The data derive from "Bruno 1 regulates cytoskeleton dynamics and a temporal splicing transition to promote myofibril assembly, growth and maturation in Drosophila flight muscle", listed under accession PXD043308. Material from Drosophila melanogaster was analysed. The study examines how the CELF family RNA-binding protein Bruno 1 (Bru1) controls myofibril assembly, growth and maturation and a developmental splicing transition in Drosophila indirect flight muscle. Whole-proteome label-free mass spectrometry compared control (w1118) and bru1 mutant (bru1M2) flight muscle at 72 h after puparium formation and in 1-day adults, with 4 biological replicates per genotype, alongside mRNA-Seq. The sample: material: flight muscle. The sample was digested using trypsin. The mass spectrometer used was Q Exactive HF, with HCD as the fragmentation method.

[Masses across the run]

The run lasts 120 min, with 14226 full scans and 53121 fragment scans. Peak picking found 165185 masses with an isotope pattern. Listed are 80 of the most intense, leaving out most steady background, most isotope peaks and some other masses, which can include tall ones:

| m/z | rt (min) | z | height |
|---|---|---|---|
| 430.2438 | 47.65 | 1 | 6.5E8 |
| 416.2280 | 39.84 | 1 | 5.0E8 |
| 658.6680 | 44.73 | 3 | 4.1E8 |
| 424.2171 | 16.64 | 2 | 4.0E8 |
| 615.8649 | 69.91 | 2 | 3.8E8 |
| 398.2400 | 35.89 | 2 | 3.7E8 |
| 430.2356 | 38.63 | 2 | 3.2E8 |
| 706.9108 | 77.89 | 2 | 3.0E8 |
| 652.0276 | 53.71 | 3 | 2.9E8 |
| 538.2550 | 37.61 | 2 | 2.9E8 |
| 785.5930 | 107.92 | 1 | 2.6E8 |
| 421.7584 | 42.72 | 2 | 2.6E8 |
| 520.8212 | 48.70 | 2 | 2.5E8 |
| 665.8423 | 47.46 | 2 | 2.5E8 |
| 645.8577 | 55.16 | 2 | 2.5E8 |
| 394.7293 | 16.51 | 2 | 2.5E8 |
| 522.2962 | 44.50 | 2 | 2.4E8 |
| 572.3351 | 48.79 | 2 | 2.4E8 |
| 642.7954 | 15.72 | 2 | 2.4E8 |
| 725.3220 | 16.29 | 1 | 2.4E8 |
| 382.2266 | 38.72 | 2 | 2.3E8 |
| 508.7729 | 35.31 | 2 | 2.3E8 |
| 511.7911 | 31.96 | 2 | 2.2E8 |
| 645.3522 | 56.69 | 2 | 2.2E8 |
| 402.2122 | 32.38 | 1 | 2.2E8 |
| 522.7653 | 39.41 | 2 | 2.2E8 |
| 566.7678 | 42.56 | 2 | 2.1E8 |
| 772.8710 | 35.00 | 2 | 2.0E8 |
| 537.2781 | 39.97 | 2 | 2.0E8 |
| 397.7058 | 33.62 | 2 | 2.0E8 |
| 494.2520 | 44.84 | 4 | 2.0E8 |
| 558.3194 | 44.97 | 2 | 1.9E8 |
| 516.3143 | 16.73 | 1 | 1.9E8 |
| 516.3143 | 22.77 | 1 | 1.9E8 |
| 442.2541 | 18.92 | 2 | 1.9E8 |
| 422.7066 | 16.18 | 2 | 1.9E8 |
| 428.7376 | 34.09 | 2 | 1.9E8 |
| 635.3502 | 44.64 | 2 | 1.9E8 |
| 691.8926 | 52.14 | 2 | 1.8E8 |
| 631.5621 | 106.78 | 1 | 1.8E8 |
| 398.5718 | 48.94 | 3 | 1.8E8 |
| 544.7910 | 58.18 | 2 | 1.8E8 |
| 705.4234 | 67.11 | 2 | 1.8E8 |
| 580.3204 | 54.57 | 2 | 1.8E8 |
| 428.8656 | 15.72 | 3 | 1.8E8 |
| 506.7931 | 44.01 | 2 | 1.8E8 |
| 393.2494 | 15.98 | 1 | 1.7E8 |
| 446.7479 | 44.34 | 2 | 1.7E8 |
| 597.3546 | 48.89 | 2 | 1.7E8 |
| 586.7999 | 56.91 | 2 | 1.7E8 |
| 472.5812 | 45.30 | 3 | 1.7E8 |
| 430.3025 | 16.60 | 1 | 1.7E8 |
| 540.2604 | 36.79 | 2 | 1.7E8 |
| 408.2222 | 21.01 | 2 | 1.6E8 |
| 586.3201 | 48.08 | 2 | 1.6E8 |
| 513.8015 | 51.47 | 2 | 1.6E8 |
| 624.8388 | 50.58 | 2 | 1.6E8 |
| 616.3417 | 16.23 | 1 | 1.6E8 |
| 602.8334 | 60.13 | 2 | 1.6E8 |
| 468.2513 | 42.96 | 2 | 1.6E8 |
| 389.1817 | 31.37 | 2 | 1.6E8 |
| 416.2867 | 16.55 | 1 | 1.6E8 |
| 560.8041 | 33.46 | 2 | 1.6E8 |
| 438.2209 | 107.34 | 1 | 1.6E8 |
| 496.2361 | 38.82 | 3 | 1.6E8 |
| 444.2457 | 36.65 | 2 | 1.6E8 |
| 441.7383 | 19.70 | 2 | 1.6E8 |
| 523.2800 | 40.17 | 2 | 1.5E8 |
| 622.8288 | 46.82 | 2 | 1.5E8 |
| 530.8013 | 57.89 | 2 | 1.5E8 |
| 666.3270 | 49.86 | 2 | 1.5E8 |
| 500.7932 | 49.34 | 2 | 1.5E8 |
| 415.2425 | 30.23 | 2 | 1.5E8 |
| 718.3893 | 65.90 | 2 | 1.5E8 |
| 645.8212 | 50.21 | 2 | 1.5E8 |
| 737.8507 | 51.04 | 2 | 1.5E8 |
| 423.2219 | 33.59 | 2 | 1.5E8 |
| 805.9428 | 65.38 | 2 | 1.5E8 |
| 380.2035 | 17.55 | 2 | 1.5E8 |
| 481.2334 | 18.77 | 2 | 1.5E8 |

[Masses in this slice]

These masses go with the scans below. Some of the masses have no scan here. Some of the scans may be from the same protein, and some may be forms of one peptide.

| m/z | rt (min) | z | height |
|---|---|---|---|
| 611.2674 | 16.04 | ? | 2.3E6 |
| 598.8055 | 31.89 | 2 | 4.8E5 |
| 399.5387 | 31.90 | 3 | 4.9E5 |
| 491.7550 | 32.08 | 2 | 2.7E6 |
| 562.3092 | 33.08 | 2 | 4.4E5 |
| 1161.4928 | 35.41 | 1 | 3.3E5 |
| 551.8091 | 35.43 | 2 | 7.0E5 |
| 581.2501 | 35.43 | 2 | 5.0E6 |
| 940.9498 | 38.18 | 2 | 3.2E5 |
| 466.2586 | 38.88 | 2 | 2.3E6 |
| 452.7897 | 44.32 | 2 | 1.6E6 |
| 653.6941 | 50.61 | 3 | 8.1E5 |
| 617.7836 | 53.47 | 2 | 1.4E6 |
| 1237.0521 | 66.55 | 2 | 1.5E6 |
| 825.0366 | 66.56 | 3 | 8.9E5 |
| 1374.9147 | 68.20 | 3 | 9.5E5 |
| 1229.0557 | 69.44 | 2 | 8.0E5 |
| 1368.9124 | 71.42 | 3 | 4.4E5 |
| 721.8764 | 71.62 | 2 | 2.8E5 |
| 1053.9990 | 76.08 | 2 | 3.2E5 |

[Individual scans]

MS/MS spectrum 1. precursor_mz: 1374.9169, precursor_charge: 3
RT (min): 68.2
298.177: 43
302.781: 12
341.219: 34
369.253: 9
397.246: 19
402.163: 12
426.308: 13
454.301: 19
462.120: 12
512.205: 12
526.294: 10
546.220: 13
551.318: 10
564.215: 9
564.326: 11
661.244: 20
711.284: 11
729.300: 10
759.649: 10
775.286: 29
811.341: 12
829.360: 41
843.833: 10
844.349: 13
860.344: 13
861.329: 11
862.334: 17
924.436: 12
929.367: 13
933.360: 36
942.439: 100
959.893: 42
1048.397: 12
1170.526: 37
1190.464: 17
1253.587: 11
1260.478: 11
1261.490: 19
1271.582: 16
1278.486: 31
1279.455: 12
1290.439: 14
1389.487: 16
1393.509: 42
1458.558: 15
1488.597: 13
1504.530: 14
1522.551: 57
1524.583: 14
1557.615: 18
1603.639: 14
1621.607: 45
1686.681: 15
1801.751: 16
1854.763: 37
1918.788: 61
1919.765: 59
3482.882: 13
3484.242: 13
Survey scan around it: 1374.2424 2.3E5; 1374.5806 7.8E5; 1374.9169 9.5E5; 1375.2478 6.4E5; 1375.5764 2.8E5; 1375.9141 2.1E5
Labelled peaks:
- y6, 775.286
- y7 +S, 862.334
- y8 +A, 933.360
- y9 +D, 1048.397
- y11 +TE, 1278.486
- y12 +D, 1393.509
- y13 +E, 1522.551
- y14 +V, 1621.607
- y17 +PSL, 1918.788
- y17++, 959.893
- b4, 341.219
- b5 +I, 454.301
- b9, 942.439
- b11 +PM, 1170.526
- b12 +T, 1271.582
- b17, 1801.751
- y11-H2O, 1260.478
- y13-CH4SO, 1458.558
- y13-H2O, 1504.530
- y14-CH4SO, 1557.615
- b6-H2O, 551.318
- b9-H2O, 924.436
- b12-H2O, 1253.587
- a5, 426.308
- internal PSL, 298.177
- internal PSLV, 397.246
- internal DAQS, 402.163
- internal PMTTD, 546.220
- internal PMTTDD, 661.244
- y11-H2O M+1, 1261.490
ID: LGLGIDEDEPMTTDDAQSAGDAPSLVEDTEDASHM[Oxidation]EEVD with an M+2 precursor - 90%

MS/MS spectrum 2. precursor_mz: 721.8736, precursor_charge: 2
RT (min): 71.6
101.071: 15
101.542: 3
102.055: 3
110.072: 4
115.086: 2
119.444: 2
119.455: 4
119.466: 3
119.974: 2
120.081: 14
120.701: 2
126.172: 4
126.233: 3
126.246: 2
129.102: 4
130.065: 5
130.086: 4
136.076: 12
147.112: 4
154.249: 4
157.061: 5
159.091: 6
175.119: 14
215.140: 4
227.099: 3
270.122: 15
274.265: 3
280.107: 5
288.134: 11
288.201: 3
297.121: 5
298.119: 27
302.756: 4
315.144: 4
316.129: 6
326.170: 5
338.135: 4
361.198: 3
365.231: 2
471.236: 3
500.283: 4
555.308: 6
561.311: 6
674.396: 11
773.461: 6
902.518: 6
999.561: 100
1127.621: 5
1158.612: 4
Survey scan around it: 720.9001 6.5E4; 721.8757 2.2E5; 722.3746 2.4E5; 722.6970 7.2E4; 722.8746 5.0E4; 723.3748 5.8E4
Labelled peaks:
- y1 +R, 175.119
- y2 +W, 361.198
- y4 +SI, 561.311
- y5 +L, 674.396
- y6 +V, 773.461
- y7 +E, 902.518
- y8 +P, 999.561
- y8++, 500.283
- y9 +Q, 1127.621
- b2 +EW, 316.129
- y9-H2O++, 555.308
- b2-H2O, 298.119
- a1, 102.055
- a2, 288.134
- internal WQ, 315.144
- internal PEV, 326.170
- Q immonium, 101.071
- W immonium, 159.091
ID: EWQPEVLSIWR - 99%

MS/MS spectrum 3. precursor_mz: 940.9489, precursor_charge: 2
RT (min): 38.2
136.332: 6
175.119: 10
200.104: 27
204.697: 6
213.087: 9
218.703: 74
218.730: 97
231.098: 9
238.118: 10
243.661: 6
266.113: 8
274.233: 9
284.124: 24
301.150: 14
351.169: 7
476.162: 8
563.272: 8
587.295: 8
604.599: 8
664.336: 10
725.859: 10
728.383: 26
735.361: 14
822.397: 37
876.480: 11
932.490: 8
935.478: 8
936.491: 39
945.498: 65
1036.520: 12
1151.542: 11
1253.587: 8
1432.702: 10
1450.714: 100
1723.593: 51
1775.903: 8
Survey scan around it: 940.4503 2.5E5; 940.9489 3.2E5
Labelled peaks:
- y5, 563.272
- y6 +T, 664.336
- y7 +A, 735.361
- y8 +S, 822.397
- y9 +L, 935.478
- y10 +T, 1036.520
- y11 +D, 1151.542
- y14 +PTT, 1450.714
- y14++, 725.859
- b2 +ET, 231.098
- y14-H2O, 1432.702
- b2-H2O, 213.087
- b3-H2O, 284.124
- internal TAQ, 301.150
ID: ETAQPTTDTLSATSNNTK with an M+1 precursor - 99%

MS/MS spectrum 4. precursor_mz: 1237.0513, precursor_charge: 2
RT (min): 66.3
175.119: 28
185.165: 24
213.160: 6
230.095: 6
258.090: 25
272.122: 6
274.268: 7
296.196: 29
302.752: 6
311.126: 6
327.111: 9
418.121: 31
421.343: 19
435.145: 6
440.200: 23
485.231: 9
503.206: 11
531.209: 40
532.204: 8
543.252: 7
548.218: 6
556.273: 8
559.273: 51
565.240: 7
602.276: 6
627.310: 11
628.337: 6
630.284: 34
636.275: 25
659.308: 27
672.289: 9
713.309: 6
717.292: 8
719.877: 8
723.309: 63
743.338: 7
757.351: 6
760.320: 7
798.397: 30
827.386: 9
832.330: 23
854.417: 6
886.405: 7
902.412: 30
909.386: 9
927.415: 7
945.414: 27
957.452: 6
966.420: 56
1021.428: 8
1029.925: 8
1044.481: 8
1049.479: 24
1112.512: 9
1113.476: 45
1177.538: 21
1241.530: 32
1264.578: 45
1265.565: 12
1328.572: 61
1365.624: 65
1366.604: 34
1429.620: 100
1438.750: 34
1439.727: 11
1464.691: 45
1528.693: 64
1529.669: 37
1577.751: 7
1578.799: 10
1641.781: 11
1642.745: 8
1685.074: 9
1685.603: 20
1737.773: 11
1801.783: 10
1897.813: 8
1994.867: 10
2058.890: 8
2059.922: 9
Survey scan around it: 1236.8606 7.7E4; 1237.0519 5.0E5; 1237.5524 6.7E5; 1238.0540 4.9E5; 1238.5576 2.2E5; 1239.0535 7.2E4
Labelled peaks:
- y1 +R, 175.119
- y4 +NM[Oxidation]E, 565.240
- y5 +A, 636.275
- y6 +S, 723.309
- y7 +W, 909.386
- y8 +G, 966.420
- y9 +F, 1113.476
- y10 +Q, 1241.530
- y11 +S, 1328.572
- y12 +T, 1429.620
- y13 +V, 1528.693
- y14 +I, 1641.781
- y15 +C[Carbamidomethyl], 1801.783
- y17 +PC[Carbamidomethyl], 2058.890
- y17++, 1029.925
- b2 +LV, 213.160
- b6, 672.289
- b7 +C[Carbamidomethyl], 832.330
- b8 +I, 945.414
- b9 +V, 1044.481
- y4-NH3, 548.218
- y6-CH4SO, 659.308
- y8-CH4SO, 902.412
- y9-CH4SO, 1049.479
- y10-CH4SO, 1177.538
- y12-CH4SO, 1365.624
- y13-CH4SO, 1464.691
- y17-NH3++, 1021.428
- b8-H2O, 927.415
- a2, 185.165
- internal PC[Carbamidomethyl]-CO, 230.095
- internal PC[Carbamidomethyl], 258.090
- internal PC[Carbamidomethyl]C[Carbamidomethyl], 418.121
ID: LVDSPC[Carbamidomethyl]C[Carbamidomethyl]IVTSQFGWSANM[Oxidation]ER - 99%

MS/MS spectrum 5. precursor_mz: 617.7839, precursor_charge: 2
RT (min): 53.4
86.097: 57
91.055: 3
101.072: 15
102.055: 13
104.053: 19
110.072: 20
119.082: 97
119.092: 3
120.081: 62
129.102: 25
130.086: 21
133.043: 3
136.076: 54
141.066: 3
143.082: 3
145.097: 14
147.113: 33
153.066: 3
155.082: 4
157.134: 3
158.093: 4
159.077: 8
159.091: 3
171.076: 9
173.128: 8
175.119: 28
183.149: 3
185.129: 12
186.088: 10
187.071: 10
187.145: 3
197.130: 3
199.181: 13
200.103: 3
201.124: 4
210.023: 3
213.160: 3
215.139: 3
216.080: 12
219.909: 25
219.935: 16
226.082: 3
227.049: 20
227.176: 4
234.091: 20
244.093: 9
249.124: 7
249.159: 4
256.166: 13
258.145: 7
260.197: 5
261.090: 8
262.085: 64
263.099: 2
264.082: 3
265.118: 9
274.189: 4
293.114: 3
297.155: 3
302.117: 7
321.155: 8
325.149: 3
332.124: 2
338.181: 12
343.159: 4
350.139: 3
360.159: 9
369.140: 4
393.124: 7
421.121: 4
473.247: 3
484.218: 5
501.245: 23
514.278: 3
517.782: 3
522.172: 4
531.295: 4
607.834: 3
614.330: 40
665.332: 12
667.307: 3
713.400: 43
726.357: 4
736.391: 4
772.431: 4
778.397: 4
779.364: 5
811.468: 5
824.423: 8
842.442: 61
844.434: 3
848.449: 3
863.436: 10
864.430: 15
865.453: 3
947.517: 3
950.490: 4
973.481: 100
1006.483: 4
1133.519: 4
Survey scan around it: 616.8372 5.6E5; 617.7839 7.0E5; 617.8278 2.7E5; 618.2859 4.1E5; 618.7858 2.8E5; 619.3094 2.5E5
Labelled peaks:
- y1 +R, 175.119
- y2 +Y, 338.181
- y3 +Y, 501.245
- y4 +L, 614.330
- y5 +V, 713.400
- y6 +E, 842.442
- y7 +M, 973.481
- y8 +C[Carbamidomethyl], 1133.519
- b2 +TC[Carbamidomethyl], 262.085
- b3 +M, 393.124
- b4 +E, 522.172
- y1-NH3, 158.093
- y2-NH3, 321.155
- y3-NH3, 484.218
- y6-H2O, 824.423
- a2, 234.091
- internal VL, 213.160
- internal ME, 261.090
- internal MEV, 360.159
- internal C[Carbamidomethyl]ME, 421.121
- L/I immonium, 86.097
- E immonium, 102.055
- M immonium, 104.053
- C(cam) immonium, 133.043
- Y immonium, 136.076
ID: TC[Carbamidomethyl]MEVLYYR - 99%

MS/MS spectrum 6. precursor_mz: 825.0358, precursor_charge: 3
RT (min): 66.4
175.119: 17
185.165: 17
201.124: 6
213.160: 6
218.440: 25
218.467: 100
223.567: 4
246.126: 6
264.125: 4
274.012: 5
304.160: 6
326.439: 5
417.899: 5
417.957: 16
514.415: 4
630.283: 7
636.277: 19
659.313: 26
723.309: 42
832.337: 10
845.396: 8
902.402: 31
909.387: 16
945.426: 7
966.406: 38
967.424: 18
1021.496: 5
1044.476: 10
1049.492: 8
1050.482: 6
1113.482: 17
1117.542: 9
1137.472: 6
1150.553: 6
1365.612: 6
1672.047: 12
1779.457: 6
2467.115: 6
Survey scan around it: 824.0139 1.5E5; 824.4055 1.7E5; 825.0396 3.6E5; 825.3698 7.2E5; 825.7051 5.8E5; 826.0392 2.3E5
Same neutral mass as scan 4, at another charge and at about the same time. The peaks in common include that scan's b8, b9, y1, y5, y6, y7, y8 and y9.
Labelled peaks:
- y1 +R, 175.119
- y2 +E, 304.160
- y5 +ANM[Oxidation], 636.277
- y6 +S, 723.309
- y7 +W, 909.387
- y8 +G, 966.406
- y9 +F, 1113.482
- b2 +LV, 213.160
- b7, 832.337
- b8 +I, 945.426
- b9 +V, 1044.476
- y6-CH4SO, 659.313
- y12-CH4SO, 1365.612
- a2, 185.165
ID: LVDSPC[Carbamidomethyl]C[Carbamidomethyl]IVTSQFGWSANM[Oxidation]ER - 99%

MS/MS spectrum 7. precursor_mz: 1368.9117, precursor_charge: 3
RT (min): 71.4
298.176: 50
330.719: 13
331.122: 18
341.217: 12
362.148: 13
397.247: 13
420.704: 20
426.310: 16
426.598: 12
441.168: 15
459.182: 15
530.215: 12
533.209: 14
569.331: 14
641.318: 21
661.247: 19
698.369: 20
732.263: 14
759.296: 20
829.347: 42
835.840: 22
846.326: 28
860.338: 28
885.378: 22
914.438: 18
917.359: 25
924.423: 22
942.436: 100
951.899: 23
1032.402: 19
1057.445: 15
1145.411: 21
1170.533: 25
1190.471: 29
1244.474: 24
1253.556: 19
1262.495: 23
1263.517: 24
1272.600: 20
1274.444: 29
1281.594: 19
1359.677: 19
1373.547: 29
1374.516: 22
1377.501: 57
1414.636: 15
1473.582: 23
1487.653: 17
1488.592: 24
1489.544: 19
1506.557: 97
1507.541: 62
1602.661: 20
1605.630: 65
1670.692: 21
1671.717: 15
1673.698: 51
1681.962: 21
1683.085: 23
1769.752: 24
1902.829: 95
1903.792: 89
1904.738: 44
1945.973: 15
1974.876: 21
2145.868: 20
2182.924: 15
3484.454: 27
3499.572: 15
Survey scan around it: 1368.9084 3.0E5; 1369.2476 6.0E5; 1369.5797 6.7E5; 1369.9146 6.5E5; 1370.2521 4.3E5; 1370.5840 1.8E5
Labelled peaks:
- y6, 759.296
- y7 +S, 846.326
- y8 +A, 917.359
- y8++, 459.182
- y9 +D, 1032.402
- y11 +TE, 1262.495
- y12 +D, 1377.501
- y13 +E, 1506.557
- y14 +V, 1605.630
- y17 +PSL, 1902.829
- y17++, 951.899
- y20 +GDA, 2145.868
- b4, 341.217
- b6 +ID, 569.331
- b7 +E, 698.369
- b9 +DE, 942.436
- b11 +PM, 1170.533
- b14 +TTD, 1487.653
- b15 +D, 1602.661
- b16 +A, 1673.698
- y11-H2O, 1244.474
- b9-H2O, 924.423
- b12-H2O, 1253.556
- internal PSL, 298.176
- internal SAGD, 331.122
- internal PSLV, 397.247
- internal PMTTDD, 661.247
ID: LGLGIDEDEPMTTDDAQSAGDAPSLVEDTEDASHMEEVD - 90%

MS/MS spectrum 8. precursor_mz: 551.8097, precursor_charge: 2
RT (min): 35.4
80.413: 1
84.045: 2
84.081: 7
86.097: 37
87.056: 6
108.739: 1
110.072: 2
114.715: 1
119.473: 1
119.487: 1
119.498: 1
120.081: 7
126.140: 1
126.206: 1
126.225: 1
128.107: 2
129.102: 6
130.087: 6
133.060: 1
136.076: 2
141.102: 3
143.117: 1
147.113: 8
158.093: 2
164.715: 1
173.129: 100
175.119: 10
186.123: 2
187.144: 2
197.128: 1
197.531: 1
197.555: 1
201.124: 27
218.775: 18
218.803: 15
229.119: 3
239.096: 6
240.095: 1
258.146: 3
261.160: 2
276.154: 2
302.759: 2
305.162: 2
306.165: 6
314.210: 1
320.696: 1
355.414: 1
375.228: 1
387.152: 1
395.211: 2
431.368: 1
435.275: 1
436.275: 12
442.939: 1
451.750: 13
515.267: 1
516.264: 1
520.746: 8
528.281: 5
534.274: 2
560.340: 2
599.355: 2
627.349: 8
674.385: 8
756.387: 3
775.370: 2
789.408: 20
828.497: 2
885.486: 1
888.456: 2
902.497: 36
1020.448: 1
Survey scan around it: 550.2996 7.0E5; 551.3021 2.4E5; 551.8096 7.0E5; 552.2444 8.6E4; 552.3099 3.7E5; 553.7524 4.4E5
Labelled peaks:
- y1 +K, 147.113
- y2 +E, 276.154
- y3 +V, 375.228
- y4 +K[Carbamidomethyl], 560.340
- y5 +N, 674.385
- y6 +D, 789.408
- y6++, 395.211
- y7 +L, 902.497
- y7++, 451.750
- b2 +SI, 201.124
- b3 +L, 314.210
- y1-H2O, 129.102
- y1-NH3, 130.087
- y2-H2O, 258.146
- a2, 173.129
- internal LD, 229.119
- internal LDNK[Carbamidomethyl], 528.281
- E-H2O immonium, 84.045
- K-NH3 immonium, 84.081
- L/I immonium, 86.097
- N immonium, 87.056
ID: SILDNK[Carbamidomethyl]VEK - 90%

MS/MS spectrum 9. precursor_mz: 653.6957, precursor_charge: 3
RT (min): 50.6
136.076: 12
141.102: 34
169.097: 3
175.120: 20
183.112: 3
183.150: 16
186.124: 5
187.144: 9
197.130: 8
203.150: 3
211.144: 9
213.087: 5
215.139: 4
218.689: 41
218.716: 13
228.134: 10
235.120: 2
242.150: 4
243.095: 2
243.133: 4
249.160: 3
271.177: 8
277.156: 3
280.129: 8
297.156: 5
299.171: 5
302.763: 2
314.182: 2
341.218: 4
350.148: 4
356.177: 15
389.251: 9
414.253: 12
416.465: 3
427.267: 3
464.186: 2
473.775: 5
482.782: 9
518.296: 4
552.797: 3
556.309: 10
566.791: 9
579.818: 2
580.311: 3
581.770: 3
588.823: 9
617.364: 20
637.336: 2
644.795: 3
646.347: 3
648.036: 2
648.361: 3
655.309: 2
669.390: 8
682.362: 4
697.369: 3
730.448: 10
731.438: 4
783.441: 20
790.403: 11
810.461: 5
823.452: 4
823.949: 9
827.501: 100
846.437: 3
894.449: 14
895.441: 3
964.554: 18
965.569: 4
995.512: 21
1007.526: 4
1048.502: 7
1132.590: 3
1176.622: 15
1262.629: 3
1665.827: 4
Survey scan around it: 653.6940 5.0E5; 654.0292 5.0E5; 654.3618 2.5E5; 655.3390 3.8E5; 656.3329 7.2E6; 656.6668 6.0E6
Labelled peaks:
- y1 +R, 175.120
- y3 +TL, 389.251
- y4 +E, 518.296
- y5 +V, 617.364
- y6 +I, 730.448
- y7 +P, 827.501
- y7++, 414.253
- y8 +H, 964.554
- y8++, 482.782
- y10 +PD, 1176.622
- y10++, 588.823
- y14++, 823.452
- b2 +K[Carbamidomethyl]Q, 314.182
- b3 +L, 427.267
- b4 +E, 556.309
- b5 +I, 669.390
- b6 +N, 783.441
- b8 +PD, 995.512
- b9 +H, 1132.590
- b9++, 566.791
- y2-NH3, 271.177
- y3-H2O++, 186.124
- y7-NH3, 810.461
- y8-H2O++, 473.775
- y10-H2O++, 579.818
- y10-NH3++, 580.311
- y11-NH3++, 637.336
- b2-NH3, 297.156
- internal PI-CO, 183.150
- internal TL-CO, 187.144
- internal TL-H2O, 197.130
- internal PI, 211.144
- internal PD, 213.087
- internal TL, 215.139
- internal IN, 228.134
- internal HP, 235.120
- internal QL, 242.150
- internal LE, 243.133
- internal PDH, 350.148
- internal NPDH, 464.186
ID: K[Carbamidomethyl]QLEINPDHPIVETLR - 65% / [Carbamidomethyl]-KQLEINPDHPIVETLR - 5%

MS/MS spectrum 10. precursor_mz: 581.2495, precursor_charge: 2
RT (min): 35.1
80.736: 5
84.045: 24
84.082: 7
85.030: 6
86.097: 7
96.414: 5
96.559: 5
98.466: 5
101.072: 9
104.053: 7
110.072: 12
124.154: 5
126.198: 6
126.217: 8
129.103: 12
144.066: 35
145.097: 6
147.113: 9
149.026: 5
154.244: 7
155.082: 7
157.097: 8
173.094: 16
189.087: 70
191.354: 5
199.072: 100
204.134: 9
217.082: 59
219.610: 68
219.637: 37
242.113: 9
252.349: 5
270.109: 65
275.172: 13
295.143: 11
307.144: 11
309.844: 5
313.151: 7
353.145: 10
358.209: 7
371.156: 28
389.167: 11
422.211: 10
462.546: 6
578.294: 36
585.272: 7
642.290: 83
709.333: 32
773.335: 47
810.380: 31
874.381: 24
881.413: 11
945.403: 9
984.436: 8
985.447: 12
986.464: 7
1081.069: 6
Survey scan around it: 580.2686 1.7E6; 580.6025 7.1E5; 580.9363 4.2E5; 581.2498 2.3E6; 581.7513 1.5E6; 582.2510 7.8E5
Labelled peaks:
- y1 +K, 147.113
- y2 +G, 204.134
- y3 +A, 275.172
- y4 +M[Oxidation], 422.211
- y5 +Y, 585.272
- y6 +G, 642.290
- y7 +M, 773.335
- y8 +T, 874.381
- b2 +DT, 217.082
- b4 +AT, 389.167
- y1-H2O, 129.103
- y4-CH4SO, 358.209
- y6-CH4SO, 578.294
- y7-CH4SO, 709.333
- y8-CH4SO, 810.380
- b2-H2O, 199.072
- b3-H2O, 270.109
- b4-H2O, 371.156
- a2, 189.087
- internal TA-CO, 145.097
- internal TA-H2O, 155.082
- internal TA, 173.094
- K-NH3 immonium, 84.082
- M immonium, 104.053
ID: DTATMGYM[Oxidation]AGK - 99%

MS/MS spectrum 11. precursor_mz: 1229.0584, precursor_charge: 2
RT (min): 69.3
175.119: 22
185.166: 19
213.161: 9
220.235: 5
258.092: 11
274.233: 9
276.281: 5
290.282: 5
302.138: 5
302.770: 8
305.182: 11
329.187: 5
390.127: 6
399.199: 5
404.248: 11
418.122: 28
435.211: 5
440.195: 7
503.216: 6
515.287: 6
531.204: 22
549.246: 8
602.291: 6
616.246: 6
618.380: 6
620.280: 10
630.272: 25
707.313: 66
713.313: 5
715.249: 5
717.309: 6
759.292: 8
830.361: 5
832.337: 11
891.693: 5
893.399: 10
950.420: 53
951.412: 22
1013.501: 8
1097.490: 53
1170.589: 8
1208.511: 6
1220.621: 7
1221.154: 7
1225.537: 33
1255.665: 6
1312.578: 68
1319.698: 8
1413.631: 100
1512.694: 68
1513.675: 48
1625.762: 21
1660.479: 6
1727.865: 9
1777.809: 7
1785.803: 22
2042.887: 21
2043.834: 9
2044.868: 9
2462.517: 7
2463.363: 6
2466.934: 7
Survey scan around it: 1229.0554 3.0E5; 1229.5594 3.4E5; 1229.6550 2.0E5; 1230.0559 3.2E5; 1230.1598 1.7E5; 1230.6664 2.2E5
Relative to scan 6, this peptide measures about 15.98 Da lighter. The peaks in common include that scan's b2, b7 and y1. Moved by the same mass: that scan's y5 to 620.280, y6 to 707.313, y7 to 893.399, y8 to 950.420, y9 to 1097.490.
Labelled peaks:
- y1 +R, 175.119
- y3 +ME, 435.211
- y4 +N, 549.246
- y5 +A, 620.280
- y6 +S, 707.313
- y7 +W, 893.399
- y8 +G, 950.420
- y9 +F, 1097.490
- y10 +Q, 1225.537
- y11 +S, 1312.578
- y12 +T, 1413.631
- y13 +V, 1512.694
- y14 +I, 1625.762
- y15 +C[Carbamidomethyl], 1785.803
- y17 +PC[Carbamidomethyl], 2042.887
- b2 +LV, 213.161
- b7, 832.337
- y10-NH3, 1208.511
- a2, 185.166
- internal PC[Carbamidomethyl], 258.092
- internal VDS, 302.138
- internal PC[Carbamidomethyl]C[Carbamidomethyl], 418.122
- internal PC[Carbamidomethyl]C[Carbamidomethyl]I, 531.204
- internal PC[Carbamidomethyl]C[Carbamidomethyl]IV, 630.272
ID: LVDSPC[Carbamidomethyl]C[Carbamidomethyl]IVTSQFGWSANMER - 99%

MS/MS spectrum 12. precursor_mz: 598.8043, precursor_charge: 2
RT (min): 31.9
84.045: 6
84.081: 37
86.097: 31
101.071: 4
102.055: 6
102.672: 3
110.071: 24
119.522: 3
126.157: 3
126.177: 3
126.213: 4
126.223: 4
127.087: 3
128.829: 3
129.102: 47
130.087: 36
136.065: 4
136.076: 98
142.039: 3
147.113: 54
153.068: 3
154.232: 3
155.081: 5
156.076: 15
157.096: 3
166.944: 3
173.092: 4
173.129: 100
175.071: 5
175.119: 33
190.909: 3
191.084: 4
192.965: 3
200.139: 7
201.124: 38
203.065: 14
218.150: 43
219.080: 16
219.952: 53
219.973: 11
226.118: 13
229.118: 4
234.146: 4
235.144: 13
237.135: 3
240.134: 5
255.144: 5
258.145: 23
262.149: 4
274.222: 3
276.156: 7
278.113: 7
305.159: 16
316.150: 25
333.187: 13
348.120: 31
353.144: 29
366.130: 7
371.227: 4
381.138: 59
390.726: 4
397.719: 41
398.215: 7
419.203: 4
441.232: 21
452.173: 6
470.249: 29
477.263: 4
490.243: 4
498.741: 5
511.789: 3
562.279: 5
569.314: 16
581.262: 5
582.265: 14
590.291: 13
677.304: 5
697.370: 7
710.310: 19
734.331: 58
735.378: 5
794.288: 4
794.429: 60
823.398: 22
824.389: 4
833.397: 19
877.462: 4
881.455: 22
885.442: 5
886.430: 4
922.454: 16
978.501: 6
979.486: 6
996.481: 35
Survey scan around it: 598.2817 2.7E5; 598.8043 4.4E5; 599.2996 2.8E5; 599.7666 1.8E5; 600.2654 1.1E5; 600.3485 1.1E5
Labelled peaks:
- y1 +R, 175.119
- y2 +S, 262.149
- y3 +A, 333.187
- y4 +H, 470.249
- y5 +V, 569.314
- y6 +Q, 697.370
- y7 +P, 794.429
- y7++, 397.719
- y8 +S, 881.455
- y8++, 441.232
- y9 +D, 996.481
- y9++, 498.741
- b2 +SL, 201.124
- b3 +D, 316.150
- y5-H2O++, 276.156
- y9-NH3++, 490.243
- a2, 173.129
- precursor-NH3++, 590.291
- Q-NH3 immonium, 84.045
- L/I immonium, 86.097
- Q immonium, 101.071
- H immonium, 110.071
ID: SLDSPQVHASR - 99%

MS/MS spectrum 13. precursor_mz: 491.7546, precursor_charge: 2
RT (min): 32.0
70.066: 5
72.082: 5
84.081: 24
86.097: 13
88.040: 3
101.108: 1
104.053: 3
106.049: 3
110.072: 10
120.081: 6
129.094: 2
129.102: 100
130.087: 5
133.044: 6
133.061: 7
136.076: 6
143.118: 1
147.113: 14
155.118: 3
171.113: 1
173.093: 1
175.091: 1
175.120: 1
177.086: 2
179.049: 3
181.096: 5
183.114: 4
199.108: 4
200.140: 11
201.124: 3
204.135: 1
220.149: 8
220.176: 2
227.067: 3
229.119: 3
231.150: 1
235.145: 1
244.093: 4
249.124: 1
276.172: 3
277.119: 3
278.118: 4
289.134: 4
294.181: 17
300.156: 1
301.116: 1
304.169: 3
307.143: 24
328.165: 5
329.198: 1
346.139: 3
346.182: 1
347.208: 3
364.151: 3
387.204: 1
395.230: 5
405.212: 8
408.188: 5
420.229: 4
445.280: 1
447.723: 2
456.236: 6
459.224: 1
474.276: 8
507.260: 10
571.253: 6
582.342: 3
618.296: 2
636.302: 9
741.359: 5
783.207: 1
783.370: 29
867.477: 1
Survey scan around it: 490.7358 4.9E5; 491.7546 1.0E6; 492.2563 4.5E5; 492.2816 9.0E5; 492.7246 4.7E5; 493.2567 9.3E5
Labelled peaks:
- y1 +K, 147.113
- y2 +C[Carbamidomethyl], 307.143
- y3 +L, 420.229
- y4 +S, 507.260
- y5 +E, 636.302
- y6 +F, 783.370
- y7++ +K, 456.236
- b2 +AK, 200.140
- b3 +F, 347.208
- y1-H2O, 129.102
- y1-NH3, 130.087
- y2-H2O, 289.134
- y5-H2O, 618.296
- y7-NH3++, 447.723
- b2-NH3, 183.114
- b3-H2O, 329.198
- b4-NH3, 459.224
- internal FES-H2O, 346.139
- internal FES, 364.151
- internal KFE-H2O, 387.204
- internal KFE, 405.212
- K-NH3 immonium, 84.081
- L/I immonium, 86.097
- K immonium, 101.108
- F immonium, 120.081
- C(cam) immonium, 133.044
ID: AKFESLC[Carbamidomethyl]K - 99%
Probably mixed in: DQGIYTC[Carbamidomethyl]K, charge 2, m/z 492.73; its peaks: b2 244.093, b3 301.116, y3 408.188, y4 571.253, y6 741.359

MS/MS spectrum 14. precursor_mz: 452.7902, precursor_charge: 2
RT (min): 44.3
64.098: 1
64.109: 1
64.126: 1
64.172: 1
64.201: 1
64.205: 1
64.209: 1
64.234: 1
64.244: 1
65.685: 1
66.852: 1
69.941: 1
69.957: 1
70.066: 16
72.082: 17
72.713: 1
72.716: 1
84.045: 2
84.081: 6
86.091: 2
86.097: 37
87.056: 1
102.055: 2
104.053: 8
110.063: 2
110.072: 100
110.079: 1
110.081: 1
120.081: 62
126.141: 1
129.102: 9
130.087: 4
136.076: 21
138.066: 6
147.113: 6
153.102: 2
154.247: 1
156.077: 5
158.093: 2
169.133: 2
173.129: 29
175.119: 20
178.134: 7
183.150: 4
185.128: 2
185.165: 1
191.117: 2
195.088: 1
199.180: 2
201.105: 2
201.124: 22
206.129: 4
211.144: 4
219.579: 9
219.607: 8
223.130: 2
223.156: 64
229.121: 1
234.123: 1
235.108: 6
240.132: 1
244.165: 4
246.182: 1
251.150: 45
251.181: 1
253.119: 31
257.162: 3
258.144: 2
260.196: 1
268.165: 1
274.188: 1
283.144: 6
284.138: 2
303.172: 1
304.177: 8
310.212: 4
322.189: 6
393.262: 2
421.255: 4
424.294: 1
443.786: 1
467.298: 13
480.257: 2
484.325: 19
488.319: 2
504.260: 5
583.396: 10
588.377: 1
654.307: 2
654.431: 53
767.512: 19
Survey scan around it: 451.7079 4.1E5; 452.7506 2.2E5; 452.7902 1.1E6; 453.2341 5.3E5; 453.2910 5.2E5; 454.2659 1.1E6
Labelled peaks:
- y1 +R, 175.119
- y2 +V, 274.188
- y4 +PL, 484.325
- y5 +V, 583.396
- y6 +A, 654.431
- y7 +L, 767.512
- b2 +HL, 251.150
- b3 +A, 322.189
- b4 +V, 421.255
- y1-NH3, 158.093
- y2-NH3, 257.162
- y4-NH3, 467.298
- b3-H2O, 304.177
- a2, 223.156
- a4, 393.262
- precursor-H2O++, 443.786
- internal PL-CO, 183.150
- internal LA, 185.128
- internal PL, 211.144
- internal AVP, 268.165
- internal VPL, 310.212
- P immonium, 70.066
- V immonium, 72.082
- L/I immonium, 86.097
- H immonium, 110.072
ID: HLAVPLVR - 99%

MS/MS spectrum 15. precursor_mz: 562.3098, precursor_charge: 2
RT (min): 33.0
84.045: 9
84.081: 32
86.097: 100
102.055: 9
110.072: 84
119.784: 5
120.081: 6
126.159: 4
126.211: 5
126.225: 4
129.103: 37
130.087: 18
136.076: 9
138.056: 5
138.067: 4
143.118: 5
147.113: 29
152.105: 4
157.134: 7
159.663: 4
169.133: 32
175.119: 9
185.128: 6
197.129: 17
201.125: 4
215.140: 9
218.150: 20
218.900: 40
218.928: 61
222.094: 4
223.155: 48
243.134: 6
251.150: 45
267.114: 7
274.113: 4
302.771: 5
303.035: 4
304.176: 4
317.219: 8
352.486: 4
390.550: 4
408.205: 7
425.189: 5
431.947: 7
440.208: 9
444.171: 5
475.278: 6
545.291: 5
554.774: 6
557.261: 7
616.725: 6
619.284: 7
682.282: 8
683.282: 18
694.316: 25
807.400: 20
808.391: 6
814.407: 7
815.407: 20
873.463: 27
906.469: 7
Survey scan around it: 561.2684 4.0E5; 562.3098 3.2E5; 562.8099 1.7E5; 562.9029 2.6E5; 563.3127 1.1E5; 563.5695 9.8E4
Labelled peaks:
- y1 +K, 147.113
- y2 +A, 218.150
- y3 +V, 317.219
- y8, 873.463
- b2 +HL, 251.150
- b6, 694.316
- b7 +I, 807.400
- b8 +V, 906.469
- y1-H2O, 129.103
- y1-NH3, 130.087
- y2-NH3, 201.125
- b3-H2O, 304.176
- a2, 223.155
- internal LA-CO, 157.134
- internal LA, 185.128
- internal EI-CO, 215.140
- internal EI, 243.134
- internal ANEE, 444.171
- E-H2O immonium, 84.045
- K-NH3 immonium, 84.081
- L/I immonium, 86.097
- E immonium, 102.055
- H immonium, 110.072
ID: HLANEEIVAK - 99%

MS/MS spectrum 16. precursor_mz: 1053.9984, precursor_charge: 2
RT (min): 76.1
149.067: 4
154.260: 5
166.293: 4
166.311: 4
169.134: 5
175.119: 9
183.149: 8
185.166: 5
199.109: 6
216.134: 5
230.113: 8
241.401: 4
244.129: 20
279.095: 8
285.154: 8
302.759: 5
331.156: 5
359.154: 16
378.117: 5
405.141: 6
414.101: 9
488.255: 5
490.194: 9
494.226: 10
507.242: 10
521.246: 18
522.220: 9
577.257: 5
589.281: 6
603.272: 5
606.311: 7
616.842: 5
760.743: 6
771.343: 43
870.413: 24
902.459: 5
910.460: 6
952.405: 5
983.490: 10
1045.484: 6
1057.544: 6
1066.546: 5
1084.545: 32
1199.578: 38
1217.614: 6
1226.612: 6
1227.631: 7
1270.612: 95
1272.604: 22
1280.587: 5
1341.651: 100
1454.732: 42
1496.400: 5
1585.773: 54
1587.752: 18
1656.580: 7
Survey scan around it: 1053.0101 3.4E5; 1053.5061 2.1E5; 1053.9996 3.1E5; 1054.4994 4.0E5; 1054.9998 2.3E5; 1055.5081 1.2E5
Labelled peaks:
- y1 +R, 175.119
- y5, 521.246
- y7 +SY, 771.343
- y8 +V, 870.413
- y9 +L, 983.490
- y10 +T, 1084.545
- y11 +D, 1199.578
- y12 +A, 1270.612
- y13 +A, 1341.651
- y14 +L, 1454.732
- y15 +M, 1585.773
- b2 +YD, 279.095
- b5 +SGV, 522.220
- y10-H2O, 1066.546
- b4-H2O, 405.141
- a5, 494.226
- precursor-NH3++, 1045.484
- internal SGV, 244.129
- internal DSGV, 359.154
ID: YDSGVMLAADTLVSYGSMAR - 99%

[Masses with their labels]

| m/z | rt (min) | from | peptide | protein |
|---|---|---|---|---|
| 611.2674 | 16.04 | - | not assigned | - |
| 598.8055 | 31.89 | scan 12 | SLDSPQVHASR | Hsp83 |
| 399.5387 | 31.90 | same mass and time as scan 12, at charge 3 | SLDSPQVHASR | Hsp83 |
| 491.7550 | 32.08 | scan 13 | AKFESLC[Carbamidomethyl]K | Hsp83 |
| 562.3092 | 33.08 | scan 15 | HLANEEIVAK | eIF4G2 |
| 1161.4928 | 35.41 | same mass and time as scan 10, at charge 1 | DTATMGYM[Oxidation]AGK | Hsp83 |
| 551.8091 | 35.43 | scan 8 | SILDNK[Carbamidomethyl]VEK | Hsp83 |
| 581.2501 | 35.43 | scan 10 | DTATMGYM[Oxidation]AGK | Hsp83 |
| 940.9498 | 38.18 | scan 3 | ETAQPTTDTLSATSNNTK with an M+1 precursor | eIF4G2 |
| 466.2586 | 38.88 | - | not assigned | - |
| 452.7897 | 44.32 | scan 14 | HLAVPLVR | Prosbeta7 |
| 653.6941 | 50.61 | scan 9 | K[Carbamidomethyl]QLEINPDHPIVETLR (uncertain) | Hsp83, if the peptide is right |
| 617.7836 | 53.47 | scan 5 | TC[Carbamidomethyl]MEVLYYR | Prosbeta7 |
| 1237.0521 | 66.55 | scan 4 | LVDSPC[Carbamidomethyl]C[Carbamidomethyl]IVTSQFGWSANM[Oxidation]ER | Hsp83 |
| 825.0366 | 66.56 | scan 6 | LVDSPC[Carbamidomethyl]C[Carbamidomethyl]IVTSQFGWSANM[Oxidation]ER | Hsp83 |
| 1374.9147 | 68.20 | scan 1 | LGLGIDEDEPMTTDDAQSAGDAPSLVEDTEDASHM[Oxidation]EEVD with an M+2 precursor | Hsp83 |
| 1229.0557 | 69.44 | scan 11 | LVDSPC[Carbamidomethyl]C[Carbamidomethyl]IVTSQFGWSANMER | Hsp83 |
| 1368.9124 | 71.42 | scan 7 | LGLGIDEDEPMTTDDAQSAGDAPSLVEDTEDASHMEEVD | Hsp83 |
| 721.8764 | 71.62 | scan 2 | EWQPEVLSIWR | eIF4G2 |
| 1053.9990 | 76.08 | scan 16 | YDSGVMLAADTLVSYGSMAR | Prosbeta7 |

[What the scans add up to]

- Scans 1, 4, 6, 7, 8, 10, 11, 12 and 13: 6 peptides of Heat shock protein 83 (Hsp83, P02828). These scans cover residues 551-558, 562-570, 577-597, 606-616, 662-672 and 679-717 of its 717 residues. Scan 9 may belong here too.
- Scans 2, 3 and 15: 3 peptides of Eukaryotic translation initiation factor 4G2, isoform A (eIF4G2, Q9VCH1). These scans cover residues 878-895, 956-965 and 1713-1723 of its 2072 residues.
- Scans 5, 14 and 16: 3 peptides of Proteasome subunit beta type-4 (Prosbeta7, Q9VNA5). These scans cover residues 65-84, 194-201 and 221-229 of its 268 residues.